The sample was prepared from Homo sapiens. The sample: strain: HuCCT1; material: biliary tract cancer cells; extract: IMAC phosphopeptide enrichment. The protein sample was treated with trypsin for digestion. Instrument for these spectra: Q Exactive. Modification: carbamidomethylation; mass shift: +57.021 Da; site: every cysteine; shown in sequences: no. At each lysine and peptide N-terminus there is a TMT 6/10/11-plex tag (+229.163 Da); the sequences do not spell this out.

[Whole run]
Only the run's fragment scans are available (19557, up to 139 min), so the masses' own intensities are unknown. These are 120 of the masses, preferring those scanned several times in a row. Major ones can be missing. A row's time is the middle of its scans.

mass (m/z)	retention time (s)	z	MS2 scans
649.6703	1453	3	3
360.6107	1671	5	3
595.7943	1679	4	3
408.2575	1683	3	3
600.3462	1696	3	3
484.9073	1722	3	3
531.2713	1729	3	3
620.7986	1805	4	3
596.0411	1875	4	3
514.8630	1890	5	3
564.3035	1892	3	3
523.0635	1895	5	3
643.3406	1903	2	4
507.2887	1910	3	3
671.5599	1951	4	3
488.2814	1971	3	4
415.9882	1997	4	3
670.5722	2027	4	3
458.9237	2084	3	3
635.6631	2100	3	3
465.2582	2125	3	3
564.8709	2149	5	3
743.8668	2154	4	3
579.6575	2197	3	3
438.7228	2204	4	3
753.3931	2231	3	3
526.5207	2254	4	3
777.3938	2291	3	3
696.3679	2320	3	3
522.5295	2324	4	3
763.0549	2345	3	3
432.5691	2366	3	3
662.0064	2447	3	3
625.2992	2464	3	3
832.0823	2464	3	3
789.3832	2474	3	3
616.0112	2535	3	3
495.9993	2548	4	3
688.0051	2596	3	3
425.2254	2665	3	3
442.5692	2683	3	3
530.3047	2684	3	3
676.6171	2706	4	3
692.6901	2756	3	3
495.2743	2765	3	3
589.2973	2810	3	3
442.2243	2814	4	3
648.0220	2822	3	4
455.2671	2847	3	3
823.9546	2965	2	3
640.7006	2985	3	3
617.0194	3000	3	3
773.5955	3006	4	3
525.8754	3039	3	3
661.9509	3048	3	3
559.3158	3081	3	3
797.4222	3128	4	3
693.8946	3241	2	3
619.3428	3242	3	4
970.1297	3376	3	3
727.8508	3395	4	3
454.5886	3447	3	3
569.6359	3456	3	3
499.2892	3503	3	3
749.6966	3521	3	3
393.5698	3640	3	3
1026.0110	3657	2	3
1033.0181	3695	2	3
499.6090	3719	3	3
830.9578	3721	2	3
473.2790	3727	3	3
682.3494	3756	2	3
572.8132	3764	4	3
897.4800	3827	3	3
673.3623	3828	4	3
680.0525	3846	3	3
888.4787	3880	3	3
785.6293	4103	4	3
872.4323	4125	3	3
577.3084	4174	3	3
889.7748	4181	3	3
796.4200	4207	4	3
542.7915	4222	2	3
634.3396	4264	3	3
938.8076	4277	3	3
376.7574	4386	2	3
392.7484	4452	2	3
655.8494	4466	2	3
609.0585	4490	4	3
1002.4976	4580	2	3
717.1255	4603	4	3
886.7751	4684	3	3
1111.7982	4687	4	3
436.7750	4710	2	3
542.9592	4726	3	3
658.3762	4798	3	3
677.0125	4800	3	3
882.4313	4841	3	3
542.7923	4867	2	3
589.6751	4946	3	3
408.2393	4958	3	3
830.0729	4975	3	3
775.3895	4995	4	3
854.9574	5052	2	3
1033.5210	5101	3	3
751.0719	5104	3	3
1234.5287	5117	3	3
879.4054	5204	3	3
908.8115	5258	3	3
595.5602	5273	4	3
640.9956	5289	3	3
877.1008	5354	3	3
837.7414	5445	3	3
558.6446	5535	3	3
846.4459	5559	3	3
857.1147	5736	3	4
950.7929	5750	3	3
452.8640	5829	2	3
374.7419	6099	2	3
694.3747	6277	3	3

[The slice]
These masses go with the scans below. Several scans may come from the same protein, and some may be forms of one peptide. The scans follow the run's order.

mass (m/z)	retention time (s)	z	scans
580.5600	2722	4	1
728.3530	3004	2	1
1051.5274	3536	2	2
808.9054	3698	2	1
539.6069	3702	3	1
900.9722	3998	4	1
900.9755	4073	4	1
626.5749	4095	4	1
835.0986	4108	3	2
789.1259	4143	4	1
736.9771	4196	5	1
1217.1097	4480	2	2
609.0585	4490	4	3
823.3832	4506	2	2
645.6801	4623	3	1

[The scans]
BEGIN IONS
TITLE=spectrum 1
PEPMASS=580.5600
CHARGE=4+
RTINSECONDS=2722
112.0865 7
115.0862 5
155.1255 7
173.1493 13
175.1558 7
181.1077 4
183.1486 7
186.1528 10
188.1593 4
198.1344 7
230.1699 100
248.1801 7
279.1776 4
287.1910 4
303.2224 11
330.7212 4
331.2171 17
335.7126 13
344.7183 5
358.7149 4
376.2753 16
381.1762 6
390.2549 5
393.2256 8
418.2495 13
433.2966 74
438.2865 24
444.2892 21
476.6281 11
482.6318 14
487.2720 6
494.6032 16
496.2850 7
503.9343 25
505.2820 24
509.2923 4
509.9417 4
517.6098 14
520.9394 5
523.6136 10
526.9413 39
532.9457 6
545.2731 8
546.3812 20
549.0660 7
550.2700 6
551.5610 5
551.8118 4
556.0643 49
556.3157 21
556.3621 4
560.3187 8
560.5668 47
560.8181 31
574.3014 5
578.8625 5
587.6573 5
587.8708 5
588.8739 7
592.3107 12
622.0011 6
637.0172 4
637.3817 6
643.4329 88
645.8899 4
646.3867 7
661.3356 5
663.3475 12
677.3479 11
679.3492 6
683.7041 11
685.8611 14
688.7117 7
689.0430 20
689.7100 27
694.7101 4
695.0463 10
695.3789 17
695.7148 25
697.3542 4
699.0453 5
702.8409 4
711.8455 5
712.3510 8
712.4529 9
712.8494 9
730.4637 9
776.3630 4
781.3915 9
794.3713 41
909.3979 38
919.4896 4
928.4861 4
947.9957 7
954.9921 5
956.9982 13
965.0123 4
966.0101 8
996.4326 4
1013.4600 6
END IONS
Ion assignments: 230.1699 [intact tag], 643.4329 [y4], 433.2966 [y2], 556.0643 [precursor-H3PO4 4+], 794.3713 [b6], 909.3979 [b7], 503.9343 [b10 3+], 505.2820 [b3], 556.3157 [precursor-H3PO4 4+ M+1], 546.3812 [y3], 331.2171 [b1], 376.2753 [y1], 418.2495 [b2], 592.3107 [b4], 677.3479 [b9 2+], 303.2224 [a1], 712.4529 [y5-H3PO4], 112.0865 [R-NH3 immonium], 487.2720 [b3-H2O], 679.3492 [b5], 574.3014 [b4-H2O], 661.3356 [b5-H2O], 390.2549 [a2], 509.2923 [y9 3+], 996.4326 [b8], 776.3630 [b6-H2O]
Likeliest peptide: TSSSSDDSKRS(ph)PLGK
Est. probability: 0.95
Protein: Palmitoyltransferase ZDHHC5 (ZDHHC5, Q9C0B5)

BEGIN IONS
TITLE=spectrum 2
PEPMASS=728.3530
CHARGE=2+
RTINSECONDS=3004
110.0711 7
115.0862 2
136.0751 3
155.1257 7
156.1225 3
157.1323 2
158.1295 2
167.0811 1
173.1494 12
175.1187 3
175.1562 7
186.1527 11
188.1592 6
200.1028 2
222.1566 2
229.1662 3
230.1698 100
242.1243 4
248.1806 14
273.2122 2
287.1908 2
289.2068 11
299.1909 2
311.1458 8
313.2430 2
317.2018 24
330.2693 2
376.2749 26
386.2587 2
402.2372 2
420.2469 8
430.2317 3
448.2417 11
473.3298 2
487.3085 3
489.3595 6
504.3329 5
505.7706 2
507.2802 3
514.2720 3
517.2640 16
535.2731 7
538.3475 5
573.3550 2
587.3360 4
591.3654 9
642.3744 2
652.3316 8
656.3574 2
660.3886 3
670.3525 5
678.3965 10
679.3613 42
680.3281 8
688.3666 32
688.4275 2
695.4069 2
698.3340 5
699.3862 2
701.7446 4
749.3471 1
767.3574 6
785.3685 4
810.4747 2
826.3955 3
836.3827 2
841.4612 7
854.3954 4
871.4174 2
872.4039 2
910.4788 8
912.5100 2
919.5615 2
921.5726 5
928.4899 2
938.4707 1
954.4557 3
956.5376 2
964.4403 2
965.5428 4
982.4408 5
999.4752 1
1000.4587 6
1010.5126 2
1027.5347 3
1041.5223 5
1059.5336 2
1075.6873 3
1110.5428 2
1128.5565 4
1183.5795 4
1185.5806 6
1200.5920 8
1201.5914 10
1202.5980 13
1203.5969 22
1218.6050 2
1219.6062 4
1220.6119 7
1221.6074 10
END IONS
Ion assignments: 230.1698 [intact tag], 679.3613 [precursor-H3PO4 2+], 376.2749 [y1], 317.2018 [b1], 517.2640 [b3-H3PO4], 289.2068 [a1], 448.2417 [b2], 678.3965 [y4], 591.3654 [y3], 910.4788 [y6-H3PO4], 680.3281 [b4-H3PO4], 420.2469 [a2], 841.4612 [y5], 767.3574 [b5-H3PO4], 1041.5223 [y7-H3PO4], 504.3329 [y2], 982.4408 [b7-H3PO4], 854.3954 [b6-H3PO4], 487.3085 [y2-NH3], 660.3886 [y4-H2O], 430.2317 [b2-H2O], 136.0751 [Y immonium], 573.3550 [y3-H2O]
Likeliest peptide: SMS(ph)YSSQK
Est. probability: 0.80
Other possibilities: SMSYS(ph)SQK - 0.10
Same sequence; the site is what is uncertain.
Protein: Palmitoyltransferase ZDHHC5 (ZDHHC5, Q9C0B5)

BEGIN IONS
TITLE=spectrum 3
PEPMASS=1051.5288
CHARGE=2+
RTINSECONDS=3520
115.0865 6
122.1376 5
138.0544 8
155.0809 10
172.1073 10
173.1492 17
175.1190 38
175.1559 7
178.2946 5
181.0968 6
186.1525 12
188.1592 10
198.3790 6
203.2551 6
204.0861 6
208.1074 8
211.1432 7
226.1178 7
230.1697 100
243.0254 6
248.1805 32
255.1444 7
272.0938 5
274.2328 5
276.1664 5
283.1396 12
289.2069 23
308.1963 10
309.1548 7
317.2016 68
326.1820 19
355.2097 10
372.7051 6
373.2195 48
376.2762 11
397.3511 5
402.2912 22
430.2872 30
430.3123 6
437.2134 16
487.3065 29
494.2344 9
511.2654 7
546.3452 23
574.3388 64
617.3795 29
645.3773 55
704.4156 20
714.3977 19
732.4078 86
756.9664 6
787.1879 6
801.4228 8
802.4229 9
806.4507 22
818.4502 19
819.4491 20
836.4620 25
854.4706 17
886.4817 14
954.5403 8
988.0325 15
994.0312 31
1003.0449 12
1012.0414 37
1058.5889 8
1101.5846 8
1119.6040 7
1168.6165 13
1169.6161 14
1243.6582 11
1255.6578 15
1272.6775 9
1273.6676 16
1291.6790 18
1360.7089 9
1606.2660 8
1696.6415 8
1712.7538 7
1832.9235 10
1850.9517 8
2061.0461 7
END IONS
Ion assignments: 230.1697 [intact tag], 732.4078 [b6], 317.2016 [b1], 574.3388 [b4], 645.3773 [b5], 373.2195 [y3], 175.1190 [y1], 430.2872 [b2], 617.3795 [a5], 487.3065 [b3], 836.4620 [y8-H3PO4], 289.2069 [a1], 546.3452 [a4], 402.2912 [a2], 704.4156 [a6], 714.3977 [b6-H2O], 437.2134 [internal PGPGQ], 886.4817 [b8], 1169.6161 [b11 M+1], 1168.6165 [b11], 283.1396 [internal PGQ], 155.0809 [internal PG], 308.1963 [internal PPL], 355.2097 [y3-H2O], 1272.6775 [y13-H3PO4], 226.1178 [internal QP], 309.1548 [internal PGPG], 211.1432 [internal PL], 276.1664 [y2]
Likeliest peptide: SLGSASPGPGQPPLSS(ph)PTR
Est. probability: 0.90
Other possibilities: SLGSASPGPGQPPLS(ph)SPTR - 0.05
Same sequence; the site is what is uncertain.
Protein: Palmitoyltransferase ZDHHC5 (ZDHHC5, Q9C0B5)

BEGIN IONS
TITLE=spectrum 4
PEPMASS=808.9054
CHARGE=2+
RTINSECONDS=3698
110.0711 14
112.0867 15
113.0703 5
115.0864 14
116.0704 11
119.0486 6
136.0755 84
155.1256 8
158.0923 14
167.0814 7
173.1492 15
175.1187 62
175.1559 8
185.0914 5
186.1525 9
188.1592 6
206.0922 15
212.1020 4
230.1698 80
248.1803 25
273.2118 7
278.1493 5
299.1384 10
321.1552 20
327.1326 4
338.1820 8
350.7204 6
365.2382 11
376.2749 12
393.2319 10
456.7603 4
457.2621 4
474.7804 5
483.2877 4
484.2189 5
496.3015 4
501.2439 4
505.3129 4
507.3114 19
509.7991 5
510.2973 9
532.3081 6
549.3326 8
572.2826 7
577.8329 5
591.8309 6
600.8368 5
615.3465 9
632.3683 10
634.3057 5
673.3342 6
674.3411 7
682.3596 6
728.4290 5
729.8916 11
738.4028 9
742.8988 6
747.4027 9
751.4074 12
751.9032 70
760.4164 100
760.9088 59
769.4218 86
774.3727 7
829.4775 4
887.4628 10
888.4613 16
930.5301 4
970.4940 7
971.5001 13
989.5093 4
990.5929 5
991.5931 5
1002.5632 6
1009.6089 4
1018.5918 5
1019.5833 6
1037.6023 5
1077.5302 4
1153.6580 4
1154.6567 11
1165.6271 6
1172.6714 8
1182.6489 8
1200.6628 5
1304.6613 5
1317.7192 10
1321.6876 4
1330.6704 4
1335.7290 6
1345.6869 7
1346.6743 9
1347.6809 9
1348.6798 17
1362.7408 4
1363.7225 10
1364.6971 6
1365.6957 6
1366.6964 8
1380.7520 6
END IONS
Ion assignments: 136.0755 [Y immonium], 230.1698 [intact tag], 175.1187 [y1], 321.1552 [y2-NH3], 112.0867 [R-NH3 immonium], 158.0923 [y1-NH3], 365.2382 [a1], 393.2319 [b1], 632.3683 [b3-H3PO4], 887.4628 [y7], 338.1820 [y2], 549.3326 [b2], 970.4940 [y8-H3PO4], 572.2826 [y4], 774.3727 [y6], 673.3342 [y5], 532.3081 [b2-NH3], 484.2189 [y3-NH3], 509.7991 [b7-H3PO4 2+], 1018.5918 [b7-H3PO4], 501.2439 [y3]
Likeliest peptide: YRT(ph)ITTAYYR
Est. probability: 0.99
Protein: Ras-related protein Rab-3D (RAB3D, O95716) (or a close relative)

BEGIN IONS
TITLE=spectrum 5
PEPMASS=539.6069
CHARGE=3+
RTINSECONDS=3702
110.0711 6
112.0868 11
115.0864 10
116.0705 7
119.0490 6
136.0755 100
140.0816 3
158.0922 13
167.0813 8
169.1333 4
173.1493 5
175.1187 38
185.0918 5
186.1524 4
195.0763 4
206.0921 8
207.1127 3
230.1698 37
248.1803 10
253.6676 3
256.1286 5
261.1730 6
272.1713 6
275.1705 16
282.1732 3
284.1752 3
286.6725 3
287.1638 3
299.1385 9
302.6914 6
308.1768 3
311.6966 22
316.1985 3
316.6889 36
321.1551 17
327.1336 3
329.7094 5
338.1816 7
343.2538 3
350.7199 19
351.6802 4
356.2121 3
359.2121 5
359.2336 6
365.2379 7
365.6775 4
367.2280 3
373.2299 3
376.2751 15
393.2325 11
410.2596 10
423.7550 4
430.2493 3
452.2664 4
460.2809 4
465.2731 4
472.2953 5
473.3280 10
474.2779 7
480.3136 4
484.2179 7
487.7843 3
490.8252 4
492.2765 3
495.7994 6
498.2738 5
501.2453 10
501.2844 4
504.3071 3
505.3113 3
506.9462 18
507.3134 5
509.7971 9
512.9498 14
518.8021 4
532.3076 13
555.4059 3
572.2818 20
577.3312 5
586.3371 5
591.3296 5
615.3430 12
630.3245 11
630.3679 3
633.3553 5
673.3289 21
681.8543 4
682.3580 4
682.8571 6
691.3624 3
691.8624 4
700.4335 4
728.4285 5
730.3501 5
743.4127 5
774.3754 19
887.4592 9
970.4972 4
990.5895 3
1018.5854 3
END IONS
The same neutral mass as scan 4, in a different charge state and at about the same time. Shared peaks include scan 4's b1, y1, y2, y3, y4, y5, y6 and y7.
Ion assignments: 136.0755 [Y immonium], 175.1187 [y1], 230.1698 [intact tag], 316.6889 [b3-H3PO4 2+], 673.3289 [y5], 572.2818 [y4], 774.3754 [y6], 506.9462 [precursor-H3PO4 3+], 321.1551 [y2-NH3], 275.1705 [b2 2+], 158.0922 [y1-NH3], 532.3076 [b2-NH3], 393.2325 [b1], 112.0868 [R-NH3 immonium], 501.2453 [y3], 299.1385 [internal YY-CO], 509.7971 [b7-H3PO4 2+], 887.4592 [y7], 474.2779 [b6-H3PO4 2+], 338.1816 [y2], 365.2379 [a1], 484.2179 [y3-NH3], 591.3296 [b8-H3PO4 2+], 730.3501 [b3], 970.4972 [y8-H3PO4], 365.6775 [b3 2+], 423.7550 [b5-H3PO4 2+], 1018.5854 [b7-H3PO4], 327.1336 [internal YY], 373.2299 [b4-H3PO4 2+]
Likeliest peptide: YRT(ph)ITTAYYR
Est. probability: 0.99
Protein: Ras-related protein Rab-3D (RAB3D, O95716) (or a close relative)

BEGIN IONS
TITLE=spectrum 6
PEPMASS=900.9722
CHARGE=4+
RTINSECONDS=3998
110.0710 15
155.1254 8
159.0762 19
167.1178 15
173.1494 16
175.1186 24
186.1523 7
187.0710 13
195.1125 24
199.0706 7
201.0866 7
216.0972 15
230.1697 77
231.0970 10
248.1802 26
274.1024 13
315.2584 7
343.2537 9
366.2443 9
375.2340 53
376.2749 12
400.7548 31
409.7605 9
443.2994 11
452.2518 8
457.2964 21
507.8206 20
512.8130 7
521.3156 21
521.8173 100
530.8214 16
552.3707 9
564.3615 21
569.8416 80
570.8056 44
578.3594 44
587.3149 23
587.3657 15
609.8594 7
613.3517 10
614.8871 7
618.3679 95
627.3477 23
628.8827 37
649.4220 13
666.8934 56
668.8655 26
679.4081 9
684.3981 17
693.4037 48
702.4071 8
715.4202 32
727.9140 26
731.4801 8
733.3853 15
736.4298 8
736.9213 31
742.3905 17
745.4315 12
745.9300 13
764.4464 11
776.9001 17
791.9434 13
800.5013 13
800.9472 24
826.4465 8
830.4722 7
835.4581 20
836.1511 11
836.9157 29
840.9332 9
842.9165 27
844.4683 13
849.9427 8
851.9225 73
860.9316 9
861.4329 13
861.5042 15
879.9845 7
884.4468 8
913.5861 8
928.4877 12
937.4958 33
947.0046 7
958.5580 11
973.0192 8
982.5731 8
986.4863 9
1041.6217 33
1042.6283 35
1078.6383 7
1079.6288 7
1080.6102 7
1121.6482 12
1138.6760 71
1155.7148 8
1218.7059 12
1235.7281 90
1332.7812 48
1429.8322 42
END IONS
Ion assignments: 521.8173 [b6-H3PO4 2+], 618.3679 [y9 2+], 1235.7281 [y9], 569.8416 [y8 2+], 230.1697 [intact tag], 1138.6760 [y8], 666.8934 [y10 2+], 375.2340 [y3], 693.4037 [b9-H3PO4 2+], 1332.7812 [y10], 578.3594 [b7-H3PO4 2+], 570.8056 [b6 2+], 1429.8322 [y11], 628.8827 [b8-H3PO4 2+], 1042.6283 [b6-H3PO4], 937.4958 [b14-H3PO4 2+], 1041.6217 [y7], 715.4202 [y11 2+], 736.9213 [b10-H3PO4 2+], 400.7548 [b4-H3PO4 2+], 668.8655 [b8-H2O 2+], 175.1186 [y1], 195.1125 [internal PP], 800.9472 [b11-H3PO4 2+], 627.3477 [b7 2+], 587.3149 [y5], 521.3156 [y7 2+], 457.2964 [b5-H3PO4 2+], 159.0762 [internal SA], 742.3905 [b9 2+], 776.9001 [b10-H2O 2+], 861.5042 [internal PPPKPD], 167.1178 [internal PP-CO], 733.3853 [b9-H2O 2+], 216.0972 [internal SQ], 800.5013 [b4-H3PO4], 649.4220 [internal PPPK], 844.4683 [b12-H3PO4 2+], 274.1024 [internal SAD], 187.0710 [internal AD], 1218.7059 [y9-NH3], 1121.6482 [y8-NH3], 764.4464 [internal PPKPD], 231.0970 [internal TE], 552.3707 [internal PPK], 366.2443 [b3 2+], 840.9332 [b11-H2O 2+], 986.4863 [b14 2+], 1155.7148 [b7-H3PO4], 884.4468 [b12-H2O 2+], 973.0192 [b15-H3PO4 2+], 849.9427 [b11 2+], 731.4801 [b3], 913.5861 [b5-H3PO4], 879.9845 [b13-H3PO4 2+], 609.8594 [y9-NH3 2+], 201.0866 [internal AE]
Likeliest peptide: SKGS(ph)LEITESQSADAEPPPPPKPDLSR
Est. probability: 0.65
Other possibilities: S(ph)KGSLEITESQSADAEPPPPPKPDLSR - 0.35
Same sequence; the site is what is uncertain.
Protein: Palmitoyltransferase ZDHHC5 (ZDHHC5, Q9C0B5)

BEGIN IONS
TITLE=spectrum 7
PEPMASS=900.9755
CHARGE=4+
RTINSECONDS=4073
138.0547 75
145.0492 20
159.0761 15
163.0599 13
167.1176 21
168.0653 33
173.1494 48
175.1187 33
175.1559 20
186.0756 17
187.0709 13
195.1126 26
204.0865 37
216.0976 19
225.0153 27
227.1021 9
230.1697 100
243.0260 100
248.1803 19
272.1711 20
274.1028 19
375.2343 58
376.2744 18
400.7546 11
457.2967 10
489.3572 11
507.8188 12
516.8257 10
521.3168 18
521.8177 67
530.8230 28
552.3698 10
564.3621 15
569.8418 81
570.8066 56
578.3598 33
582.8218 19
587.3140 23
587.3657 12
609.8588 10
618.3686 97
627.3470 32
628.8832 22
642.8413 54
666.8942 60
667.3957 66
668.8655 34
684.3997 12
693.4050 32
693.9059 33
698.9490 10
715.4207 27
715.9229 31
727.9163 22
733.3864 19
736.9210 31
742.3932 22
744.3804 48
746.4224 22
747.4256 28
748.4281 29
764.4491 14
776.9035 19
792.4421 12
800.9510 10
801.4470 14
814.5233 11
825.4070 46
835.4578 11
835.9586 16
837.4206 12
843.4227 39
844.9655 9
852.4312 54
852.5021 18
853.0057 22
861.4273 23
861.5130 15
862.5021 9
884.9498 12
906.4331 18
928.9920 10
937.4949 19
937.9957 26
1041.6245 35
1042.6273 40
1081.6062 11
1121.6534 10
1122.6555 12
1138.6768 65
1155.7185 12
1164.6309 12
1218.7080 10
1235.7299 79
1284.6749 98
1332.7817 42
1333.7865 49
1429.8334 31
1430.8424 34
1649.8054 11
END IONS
Ion assignments: 230.1697 [intact tag], 618.3686 [y9 2+], 569.8418 [y8 2+], 1235.7299 [y9], 521.8177 [b6-H3PO4 2+], 667.3957 [internal PKPD], 1138.6768 [y8], 666.8942 [y10 2+], 375.2343 [y3], 570.8066 [b6 2+], 1333.7865 [y10 M+1], 1332.7817 [y10], 1042.6273 [b6-H3PO4], 1041.6245 [y7], 668.8655 [b8-H2O 2+], 1430.8424 [y11 M+1], 578.3598 [b7-H3PO4 2+], 693.9059 [b9-H3PO4 2+ M+1], 175.1187 [y1], 693.4050 [b9-H3PO4 2+], 627.3470 [b7 2+], 736.9210 [b10-H3PO4 2+], 1429.8334 [y11], 715.9229 [y11 2+ M+1], 715.4207 [y11 2+], 195.1126 [internal PP], 937.9957 [b14-H3PO4 2+ M+1], 587.3140 [y5], 628.8832 [b8-H3PO4 2+], 742.3932 [b9 2+], 167.1176 [internal PP-CO], 216.0976 [internal SQ], 274.1028 [internal SAD], 937.4949 [b14-H3PO4 2+], 776.9035 [b10-H2O 2+], 733.3864 [b9-H2O 2+], 521.3168 [y7 2+], 159.0761 [internal SA], 801.4470 [b11-H3PO4 2+ M+1], 764.4491 [internal PPKPD], 187.0709 [internal AD], 1155.7185 [b7-H3PO4], 1122.6555 [y8-NH3 M+1], 400.7546 [b4-H3PO4 2+], 1218.7080 [y9-NH3], 800.9510 [b11-H3PO4 2+], 609.8588 [y9-NH3 2+], 457.2967 [b5-H3PO4 2+], 1121.6534 [y8-NH3], 552.3698 [internal PPK], 227.1021 [internal EP]
Likeliest peptide: S(ph)KGSLEITESQSADAEPPPPPKPDLSR
Est. probability: 0.80
Other possibilities: SKGS(ph)LEITESQSADAEPPPPPKPDLSR - 0.20
Same sequence; the site is what is uncertain.
Protein: Palmitoyltransferase ZDHHC5 (ZDHHC5, Q9C0B5)

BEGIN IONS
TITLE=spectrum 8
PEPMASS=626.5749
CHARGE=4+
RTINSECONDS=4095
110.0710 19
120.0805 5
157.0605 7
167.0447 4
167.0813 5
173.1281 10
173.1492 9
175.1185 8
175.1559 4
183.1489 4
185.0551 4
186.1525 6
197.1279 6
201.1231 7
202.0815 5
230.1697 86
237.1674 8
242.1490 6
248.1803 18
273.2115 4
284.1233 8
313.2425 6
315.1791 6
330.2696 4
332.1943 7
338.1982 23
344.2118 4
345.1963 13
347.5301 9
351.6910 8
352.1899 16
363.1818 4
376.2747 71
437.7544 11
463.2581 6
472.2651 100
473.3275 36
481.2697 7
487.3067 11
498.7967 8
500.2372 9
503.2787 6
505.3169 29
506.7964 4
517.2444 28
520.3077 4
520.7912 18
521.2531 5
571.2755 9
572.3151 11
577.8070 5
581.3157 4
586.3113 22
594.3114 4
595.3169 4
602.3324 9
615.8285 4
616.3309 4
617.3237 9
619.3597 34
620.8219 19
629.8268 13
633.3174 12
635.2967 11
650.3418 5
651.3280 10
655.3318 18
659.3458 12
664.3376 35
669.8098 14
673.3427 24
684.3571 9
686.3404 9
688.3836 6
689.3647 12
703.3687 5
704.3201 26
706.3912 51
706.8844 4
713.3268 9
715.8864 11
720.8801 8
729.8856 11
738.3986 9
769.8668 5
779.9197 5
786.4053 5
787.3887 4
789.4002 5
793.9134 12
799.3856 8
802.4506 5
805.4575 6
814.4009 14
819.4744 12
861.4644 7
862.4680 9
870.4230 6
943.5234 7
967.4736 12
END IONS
Ion assignments: 472.2651 [b5-H3PO4 2+], 230.1697 [intact tag], 376.2747 [y1], 706.3912 [y4], 619.3597 [y3], 505.3169 [y2], 517.2444 [b3], 673.3427 [b9-H3PO4 2+], 586.3113 [b7-H3PO4 2+], 520.7912 [b6-H3PO4 2+], 669.8098 [b8-H2O 2+], 629.8268 [b8-H3PO4 2+], 345.1963 [b1], 819.4744 [y5], 793.9134 [b11-H3PO4 2+], 689.3647 [y4-NH3], 635.2967 [b7 2+], 729.8856 [b10-H3PO4 2+], 487.3067 [y2-H2O], 437.7544 [b4 2+], 173.1281 [internal SL-CO], 713.3268 [b9-H2O 2+], 602.3324 [y3-NH3], 201.1231 [internal SL], 943.5234 [b5-H3PO4], 242.1490 [internal LQ], 688.3836 [y4-H2O], 521.2531 [b5 2+], 769.8668 [b10-H2O 2+], 802.4506 [y5-NH3], 202.0815 [internal SN]
Likeliest peptide: DGDKS(ph)PMSSLQISNEK
Est. probability: 0.99
Protein: Death domain-associated protein 6 (DAXX, Q9UER7)

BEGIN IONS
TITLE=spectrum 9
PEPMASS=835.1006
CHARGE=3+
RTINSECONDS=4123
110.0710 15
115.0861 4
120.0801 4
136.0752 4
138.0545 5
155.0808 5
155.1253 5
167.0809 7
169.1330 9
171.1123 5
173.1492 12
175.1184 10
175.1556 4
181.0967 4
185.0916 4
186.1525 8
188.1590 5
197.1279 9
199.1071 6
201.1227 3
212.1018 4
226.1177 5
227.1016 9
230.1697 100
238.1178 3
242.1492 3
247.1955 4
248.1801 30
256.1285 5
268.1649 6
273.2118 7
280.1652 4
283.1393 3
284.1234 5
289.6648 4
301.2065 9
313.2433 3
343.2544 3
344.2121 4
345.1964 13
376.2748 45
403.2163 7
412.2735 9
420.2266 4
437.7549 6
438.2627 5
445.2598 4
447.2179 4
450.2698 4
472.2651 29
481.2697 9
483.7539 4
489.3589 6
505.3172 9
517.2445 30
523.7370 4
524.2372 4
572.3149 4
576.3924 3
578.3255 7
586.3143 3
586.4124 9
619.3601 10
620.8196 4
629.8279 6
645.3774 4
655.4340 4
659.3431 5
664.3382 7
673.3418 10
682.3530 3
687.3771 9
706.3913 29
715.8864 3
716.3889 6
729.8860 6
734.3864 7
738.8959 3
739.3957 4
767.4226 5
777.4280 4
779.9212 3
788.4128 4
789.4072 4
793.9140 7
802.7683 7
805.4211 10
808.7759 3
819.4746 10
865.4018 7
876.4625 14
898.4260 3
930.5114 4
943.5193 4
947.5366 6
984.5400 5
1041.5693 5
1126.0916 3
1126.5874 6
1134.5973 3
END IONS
The same neutral mass as scan 8, at another charge and at about the same time. The peaks in common include scan 8's b1, b3, b4 2+, y1, y2, y3, y4 and y5.
Ion assignments: 230.1697 [intact tag], 376.2748 [y1], 517.2445 [b3], 472.2651 [b5-H3PO4 2+], 706.3913 [y4], 345.1964 [b1], 819.4746 [y5], 619.3601 [y3], 673.3418 [b9-H3PO4 2+], 505.3172 [y2], 793.9140 [b11-H3PO4 2+], 729.8860 [b10-H3PO4 2+], 437.7549 [b4 2+], 629.8279 [b8-H3PO4 2+], 947.5366 [y6], 930.5114 [y6-NH3], 943.5193 [b5-H3PO4], 586.3143 [b7-H3PO4 2+]
Likeliest peptide: DGDKS(ph)PMSSLQISNEK
Est. probability: 0.85
Other possibilities: anything else - 0.15
Protein: Death domain-associated protein 6 (DAXX, Q9UER7)

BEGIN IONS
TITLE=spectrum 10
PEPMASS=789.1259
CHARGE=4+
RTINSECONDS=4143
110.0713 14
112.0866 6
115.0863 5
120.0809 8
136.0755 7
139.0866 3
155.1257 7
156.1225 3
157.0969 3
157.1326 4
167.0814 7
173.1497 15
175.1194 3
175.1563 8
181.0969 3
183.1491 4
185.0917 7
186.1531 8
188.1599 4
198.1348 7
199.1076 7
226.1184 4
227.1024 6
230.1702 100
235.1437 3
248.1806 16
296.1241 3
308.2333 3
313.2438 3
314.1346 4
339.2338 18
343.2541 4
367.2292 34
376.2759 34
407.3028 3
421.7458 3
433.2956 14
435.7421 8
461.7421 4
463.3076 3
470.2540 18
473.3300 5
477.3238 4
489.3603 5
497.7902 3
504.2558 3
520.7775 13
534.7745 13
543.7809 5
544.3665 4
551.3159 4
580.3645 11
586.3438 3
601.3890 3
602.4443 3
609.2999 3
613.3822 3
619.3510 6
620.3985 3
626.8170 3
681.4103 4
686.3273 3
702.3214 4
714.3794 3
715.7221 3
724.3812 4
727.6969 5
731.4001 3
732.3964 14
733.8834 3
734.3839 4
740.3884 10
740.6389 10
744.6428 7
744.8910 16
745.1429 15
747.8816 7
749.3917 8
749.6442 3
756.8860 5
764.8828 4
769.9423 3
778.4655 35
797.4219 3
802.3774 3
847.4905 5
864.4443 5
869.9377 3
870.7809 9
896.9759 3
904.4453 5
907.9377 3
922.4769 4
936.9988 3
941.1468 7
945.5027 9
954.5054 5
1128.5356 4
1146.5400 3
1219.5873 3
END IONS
Ion assignments: 230.1702 [intact tag], 778.4655 [y5], 376.2759 [y1], 367.2292 [b1], 470.2540 [b6-H3PO4 2+], 339.2338 [a1], 110.0713 [H immonium], 433.2956 [y2], 732.3964 [y11-H3PO4 2+], 534.7745 [b7-H3PO4 2+], 580.3645 [y3], 945.5027 [y15-H3PO4 2+], 435.7421 [b5 2+], 120.0809 [F immonium], 136.0755 [Y immonium], 747.8816 [b11-H3PO4 2+], 112.0866 [R-NH3 immonium], 619.3510 [y9-H3PO4 2+], 847.4905 [y6-H3PO4], 904.4453 [b14-H3PO4 2+], 314.1346 [internal EPS], 551.3159 [b3], 681.4103 [y4], 626.8170 [b9-H3PO4 2+], 896.9759 [y14-H3PO4 2+], 296.1241 [internal EPS-H2O], 714.3794 [b4], 504.2558 [internal PSYR]
Likeliest peptide: HPSYRS(ph)EPSLEPESFRS(ph)PTFGK
Est. probability: 0.95
Protein: Palmitoyltransferase ZDHHC5 (ZDHHC5, Q9C0B5)

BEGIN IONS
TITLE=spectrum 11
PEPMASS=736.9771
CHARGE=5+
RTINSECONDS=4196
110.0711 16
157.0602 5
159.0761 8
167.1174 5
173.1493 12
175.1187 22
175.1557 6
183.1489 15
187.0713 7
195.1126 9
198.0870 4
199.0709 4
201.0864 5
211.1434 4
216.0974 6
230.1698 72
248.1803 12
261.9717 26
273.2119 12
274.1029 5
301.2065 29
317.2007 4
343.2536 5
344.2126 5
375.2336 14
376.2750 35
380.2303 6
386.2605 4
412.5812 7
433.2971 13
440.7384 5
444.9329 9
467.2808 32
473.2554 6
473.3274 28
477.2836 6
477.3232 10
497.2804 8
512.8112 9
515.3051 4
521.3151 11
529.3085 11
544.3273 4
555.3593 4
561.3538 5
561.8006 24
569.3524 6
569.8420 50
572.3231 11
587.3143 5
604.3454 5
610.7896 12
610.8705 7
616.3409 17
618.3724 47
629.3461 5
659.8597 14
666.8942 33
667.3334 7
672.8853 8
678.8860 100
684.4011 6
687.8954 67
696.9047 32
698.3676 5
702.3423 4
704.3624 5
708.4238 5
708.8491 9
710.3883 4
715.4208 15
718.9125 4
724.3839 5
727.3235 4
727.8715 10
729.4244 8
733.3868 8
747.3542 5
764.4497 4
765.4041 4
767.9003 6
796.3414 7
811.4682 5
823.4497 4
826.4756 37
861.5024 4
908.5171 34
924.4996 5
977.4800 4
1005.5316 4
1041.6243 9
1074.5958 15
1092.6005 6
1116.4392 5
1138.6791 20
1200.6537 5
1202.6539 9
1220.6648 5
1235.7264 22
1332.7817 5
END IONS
Ion assignments: 230.1698 [intact tag], 569.8420 [y8 2+], 618.3724 [y9 2+], 666.8942 [y10 2+], 561.8006 [b6-H3PO4 2+], 175.1187 [y1], 1235.7264 [y9], 1138.6791 [y8], 715.4208 [y11 2+], 375.2336 [y3], 610.7896 [b6 2+], 521.3151 [y7 2+], 708.8491 [b8-H2O 2+], 1041.6243 [y7], 444.9329 [y10 3+], 497.2804 [b5-H3PO4 2+], 412.5812 [y9 3+], 667.3334 [b7 2+], 477.2836 [y11 3+], 380.2303 [y8 3+], 587.3143 [y5], 1332.7817 [y10], 274.1029 [internal SAD], 440.7384 [b4-H3PO4 2+], 764.4497 [internal PPKPD], 977.4800 [b14-H3PO4 2+], 861.5024 [internal PPPKPD]
Likeliest peptide: S(ph)KGS(ph)LEITESQSADAEPPPPPKPDLSR
Est. probability: 0.99
Protein: Palmitoyltransferase ZDHHC5 (ZDHHC5, Q9C0B5)

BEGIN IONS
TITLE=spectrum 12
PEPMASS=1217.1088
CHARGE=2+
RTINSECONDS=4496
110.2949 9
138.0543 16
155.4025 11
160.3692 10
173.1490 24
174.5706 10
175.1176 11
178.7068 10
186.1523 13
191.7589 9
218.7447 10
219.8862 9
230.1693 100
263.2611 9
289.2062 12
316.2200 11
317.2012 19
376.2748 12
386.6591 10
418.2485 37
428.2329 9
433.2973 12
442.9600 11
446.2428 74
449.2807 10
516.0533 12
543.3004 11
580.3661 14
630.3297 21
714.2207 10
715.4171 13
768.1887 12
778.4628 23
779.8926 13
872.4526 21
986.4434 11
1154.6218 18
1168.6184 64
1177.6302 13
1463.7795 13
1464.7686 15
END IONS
Relative to scan 10, the neutral mass is about 720.27 Da lighter. Recurring here: scan 10's y1, y2, y3 and y5.
Ion assignments: 230.1693 [intact tag], 446.2428 [b2], 418.2485 [a2], 778.4628 [y5], 872.4526 [b6], 630.3297 [b4], 317.2012 [b1], 580.3661 [y3], 1463.7795 [y11-H3PO4], 289.2062 [a1], 433.2973 [y2], 376.2748 [y1], 543.3004 [b3], 428.2329 [b2-H2O]
Likeliest peptide: SEPSLEPESFRS(ph)PTFGK
Est. probability: 0.85
Other possibilities: SEPSLEPES(ph)FRSPTFGK - 0.15
Same sequence; the site is what is uncertain.
Protein: Palmitoyltransferase ZDHHC5 (ZDHHC5, Q9C0B5)

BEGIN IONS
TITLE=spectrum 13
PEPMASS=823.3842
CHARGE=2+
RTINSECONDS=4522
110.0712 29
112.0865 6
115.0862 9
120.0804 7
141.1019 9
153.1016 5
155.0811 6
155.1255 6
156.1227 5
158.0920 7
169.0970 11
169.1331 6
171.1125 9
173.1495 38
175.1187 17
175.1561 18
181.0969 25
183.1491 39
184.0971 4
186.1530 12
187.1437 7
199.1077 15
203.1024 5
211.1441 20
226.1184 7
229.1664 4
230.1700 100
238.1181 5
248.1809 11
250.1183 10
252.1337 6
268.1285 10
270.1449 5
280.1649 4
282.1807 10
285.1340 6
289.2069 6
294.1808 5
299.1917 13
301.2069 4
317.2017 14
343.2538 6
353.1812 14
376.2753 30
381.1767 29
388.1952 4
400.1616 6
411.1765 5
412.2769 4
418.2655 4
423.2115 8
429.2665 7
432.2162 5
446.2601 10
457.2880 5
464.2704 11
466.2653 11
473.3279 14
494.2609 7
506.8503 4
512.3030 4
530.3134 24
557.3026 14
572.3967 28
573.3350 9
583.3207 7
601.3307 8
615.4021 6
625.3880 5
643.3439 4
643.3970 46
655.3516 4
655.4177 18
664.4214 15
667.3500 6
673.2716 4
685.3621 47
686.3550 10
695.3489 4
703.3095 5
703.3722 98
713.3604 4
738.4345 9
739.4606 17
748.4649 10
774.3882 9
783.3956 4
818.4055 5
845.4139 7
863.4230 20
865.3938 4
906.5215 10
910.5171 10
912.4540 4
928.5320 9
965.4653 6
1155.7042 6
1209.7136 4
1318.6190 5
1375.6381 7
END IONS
Ion assignments: 230.1700 [intact tag], 703.3722 [y7], 685.3621 [y7-H2O], 110.0712 [H immonium], 175.1187 [y1], 446.2601 [b2-H3PO4], 686.3550 [y7-NH3], 774.3882 [precursor-H3PO4 2+], 845.4139 [b5-H3PO4], 120.0804 [F immonium], 583.3207 [b3-H3PO4], 158.0920 [y1-NH3], 400.1616 [internal HFD], 112.0865 [R-NH3 immonium], 965.4653 [y9], 818.4055 [y8], 388.1952 [y4-H2O]
Likeliest peptide: S(ph)FHFDPLSSGSR
Est. probability: 0.60
Other possibilities: SFHFDPLSS(ph)GSR - 0.15; SFHFDPLSSGS(ph)R - 0.10; anything else - 0.15
Same sequence; the site is what is uncertain.
Protein: Palmitoyltransferase ZDHHC5 (ZDHHC5, Q9C0B5)

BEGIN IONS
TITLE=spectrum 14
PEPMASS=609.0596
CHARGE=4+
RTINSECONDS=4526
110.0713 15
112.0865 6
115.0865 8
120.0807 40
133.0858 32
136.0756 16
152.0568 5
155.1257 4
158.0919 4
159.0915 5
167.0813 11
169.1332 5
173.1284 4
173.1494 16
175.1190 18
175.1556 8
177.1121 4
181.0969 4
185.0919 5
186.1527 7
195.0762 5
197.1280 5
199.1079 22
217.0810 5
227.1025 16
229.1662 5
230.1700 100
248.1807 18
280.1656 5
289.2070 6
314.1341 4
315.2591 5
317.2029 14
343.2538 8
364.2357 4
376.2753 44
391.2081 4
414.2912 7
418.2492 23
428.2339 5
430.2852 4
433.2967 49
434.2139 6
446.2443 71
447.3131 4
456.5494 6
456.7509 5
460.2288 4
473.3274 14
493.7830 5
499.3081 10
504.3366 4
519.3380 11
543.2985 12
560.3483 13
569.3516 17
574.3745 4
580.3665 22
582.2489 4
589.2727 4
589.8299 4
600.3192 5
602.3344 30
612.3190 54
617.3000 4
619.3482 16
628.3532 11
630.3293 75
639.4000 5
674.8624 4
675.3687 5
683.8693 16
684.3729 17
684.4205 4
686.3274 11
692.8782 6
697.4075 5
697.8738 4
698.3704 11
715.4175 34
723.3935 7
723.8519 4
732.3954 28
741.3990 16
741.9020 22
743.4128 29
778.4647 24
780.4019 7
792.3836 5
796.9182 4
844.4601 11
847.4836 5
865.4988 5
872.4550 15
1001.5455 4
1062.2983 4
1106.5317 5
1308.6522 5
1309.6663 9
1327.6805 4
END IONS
Same neutral mass as scan 12, at another charge. Recurring here: that scan's b2, b3, b4, b6, y1, y2, y3 and y5.
Ion assignments: 230.1700 [intact tag], 630.3293 [b4], 446.2443 [b2], 612.3190 [b4-H2O], 433.2967 [y2], 376.2753 [y1], 120.0807 [F immonium], 715.4175 [a5], 602.3344 [a4], 743.4128 [b5], 732.3954 [y11-H3PO4 2+], 778.4647 [y5], 418.2492 [a2], 580.3665 [y3], 199.1079 [internal PT], 684.3729 [y10-H3PO4 2+ M+1], 683.8693 [y10-H3PO4 2+], 227.1025 [internal EP], 619.3482 [y9-H3PO4 2+], 872.4550 [b6], 317.2029 [b1], 543.2985 [b3], 167.0813 [internal PS-H2O], 844.4601 [a6], 289.2070 [a1], 112.0865 [R-NH3 immonium], 185.0919 [internal PS], 217.0810 [internal ES], 847.4836 [y6-H3PO4], 428.2339 [b2-H2O], 391.2081 [internal SFR], 796.9182 [y12-H3PO4 2+], 617.3000 [internal PESFR], 723.8519 [y10-H2O 2+], 314.1341 [internal EPS], 181.0969 [internal PT-H2O]
Likeliest peptide: SEPSLEPESFRS(ph)PTFGK
Est. probability: 0.50
Other possibilities: SEPSLEPES(ph)FRSPTFGK - 0.50
Same sequence; the site is what is uncertain.
Protein: Palmitoyltransferase ZDHHC5 (ZDHHC5, Q9C0B5)

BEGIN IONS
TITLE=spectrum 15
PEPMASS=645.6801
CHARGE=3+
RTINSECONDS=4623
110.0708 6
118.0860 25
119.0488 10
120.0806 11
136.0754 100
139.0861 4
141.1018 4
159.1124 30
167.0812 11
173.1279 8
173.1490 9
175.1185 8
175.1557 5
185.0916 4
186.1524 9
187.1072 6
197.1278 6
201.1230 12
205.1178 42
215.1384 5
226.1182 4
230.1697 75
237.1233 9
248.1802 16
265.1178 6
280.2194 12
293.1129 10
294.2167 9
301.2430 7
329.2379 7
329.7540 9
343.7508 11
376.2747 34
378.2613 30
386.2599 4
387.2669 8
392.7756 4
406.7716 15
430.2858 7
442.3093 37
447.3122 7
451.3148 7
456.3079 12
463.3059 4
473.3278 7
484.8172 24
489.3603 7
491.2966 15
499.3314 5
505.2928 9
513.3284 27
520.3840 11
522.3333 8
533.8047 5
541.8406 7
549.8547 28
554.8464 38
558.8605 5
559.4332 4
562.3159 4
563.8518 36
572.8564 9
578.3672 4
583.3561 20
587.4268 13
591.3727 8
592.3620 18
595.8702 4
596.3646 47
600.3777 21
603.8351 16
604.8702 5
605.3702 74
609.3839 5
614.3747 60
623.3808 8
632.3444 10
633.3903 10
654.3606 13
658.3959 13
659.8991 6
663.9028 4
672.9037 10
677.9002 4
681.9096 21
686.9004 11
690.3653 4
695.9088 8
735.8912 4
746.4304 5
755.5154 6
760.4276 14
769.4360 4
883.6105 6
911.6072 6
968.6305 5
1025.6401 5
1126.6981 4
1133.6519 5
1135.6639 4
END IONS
Ion assignments: 136.0754 [Y immonium], 230.1697 [intact tag], 614.3747 [b9-H3PO4 2+], 205.1178 [y2], 563.8518 [b8-H3PO4 2+], 378.2613 [b3-H3PO4 2+], 513.3284 [b7-H3PO4 2+], 118.0860 [y1], 484.8172 [b6-H3PO4 2+], 603.8351 [b8-H2O 2+], 406.7716 [b4-H3PO4 2+], 760.4276 [b11-H3PO4 2+], 654.3606 [b9-H2O 2+], 587.4268 [b1], 456.3079 [b5-H3PO4 2+], 343.7508 [b2 2+], 505.2928 [b5 2+], 294.2167 [b1 2+], 695.9088 [b10-H3PO4 2+], 755.5154 [b3-H3PO4], 187.1072 [y2-H2O], 911.6072 [b5-H3PO4], 968.6305 [b6-H3PO4], 1025.6401 [b7-H3PO4], 533.8047 [b6 2+], 735.8912 [b10-H2O 2+], 562.3159 [b7 2+], 1126.6981 [b8-H3PO4], 559.4332 [a1]
Likeliest peptide: KVS(ph)GVGGTTYEISV
Est. probability: 0.99
Protein: Palmitoyltransferase ZDHHC5 (ZDHHC5, Q9C0B5) (or a close relative)

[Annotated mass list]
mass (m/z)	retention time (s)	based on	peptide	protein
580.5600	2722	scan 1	TSSSSDDSKRS(ph)PLGK	ZDHHC5
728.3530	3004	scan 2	SMS(ph)YSSQK (site uncertain)	ZDHHC5
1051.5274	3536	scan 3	SLGSASPGPGQPPLSS(ph)PTR (site uncertain)	ZDHHC5
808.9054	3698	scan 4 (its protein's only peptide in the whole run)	YRT(ph)ITTAYYR	RAB3D (or a close relative) (rests on one peptide)
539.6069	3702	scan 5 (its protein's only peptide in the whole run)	YRT(ph)ITTAYYR	RAB3D (or a close relative) (rests on one peptide)
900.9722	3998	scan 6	SKGS(ph)LEITESQSADAEPPPPPKPDLSR (site uncertain)	ZDHHC5
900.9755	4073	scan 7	S(ph)KGSLEITESQSADAEPPPPPKPDLSR (site uncertain)	ZDHHC5
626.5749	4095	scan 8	DGDKS(ph)PMSSLQISNEK	DAXX
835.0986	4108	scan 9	DGDKS(ph)PMSSLQISNEK	DAXX
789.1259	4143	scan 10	HPSYRS(ph)EPSLEPESFRS(ph)PTFGK	ZDHHC5
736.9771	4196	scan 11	S(ph)KGS(ph)LEITESQSADAEPPPPPKPDLSR	ZDHHC5
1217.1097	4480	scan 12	SEPSLEPESFRS(ph)PTFGK (site uncertain)	ZDHHC5
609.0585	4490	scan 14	SEPSLEPESFRS(ph)PTFGK (site uncertain)	ZDHHC5
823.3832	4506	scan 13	S(ph)FHFDPLSSGSR (site uncertain)	ZDHHC5
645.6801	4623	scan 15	KVS(ph)GVGGTTYEISV	ZDHHC5 (or a close relative)

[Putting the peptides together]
- Scans 1, 2, 3, 6, 7, 10, 11, 12, 13, 14 and 15: 8 peptides of Palmitoyltransferase ZDHHC5 (ZDHHC5, Q9C0B5). These scans cover residues 296-322, 393-426, 583-597, 634-641, 679-697 and 702-715 of its 715 residues. 1 of the peptides could also come from a close relative.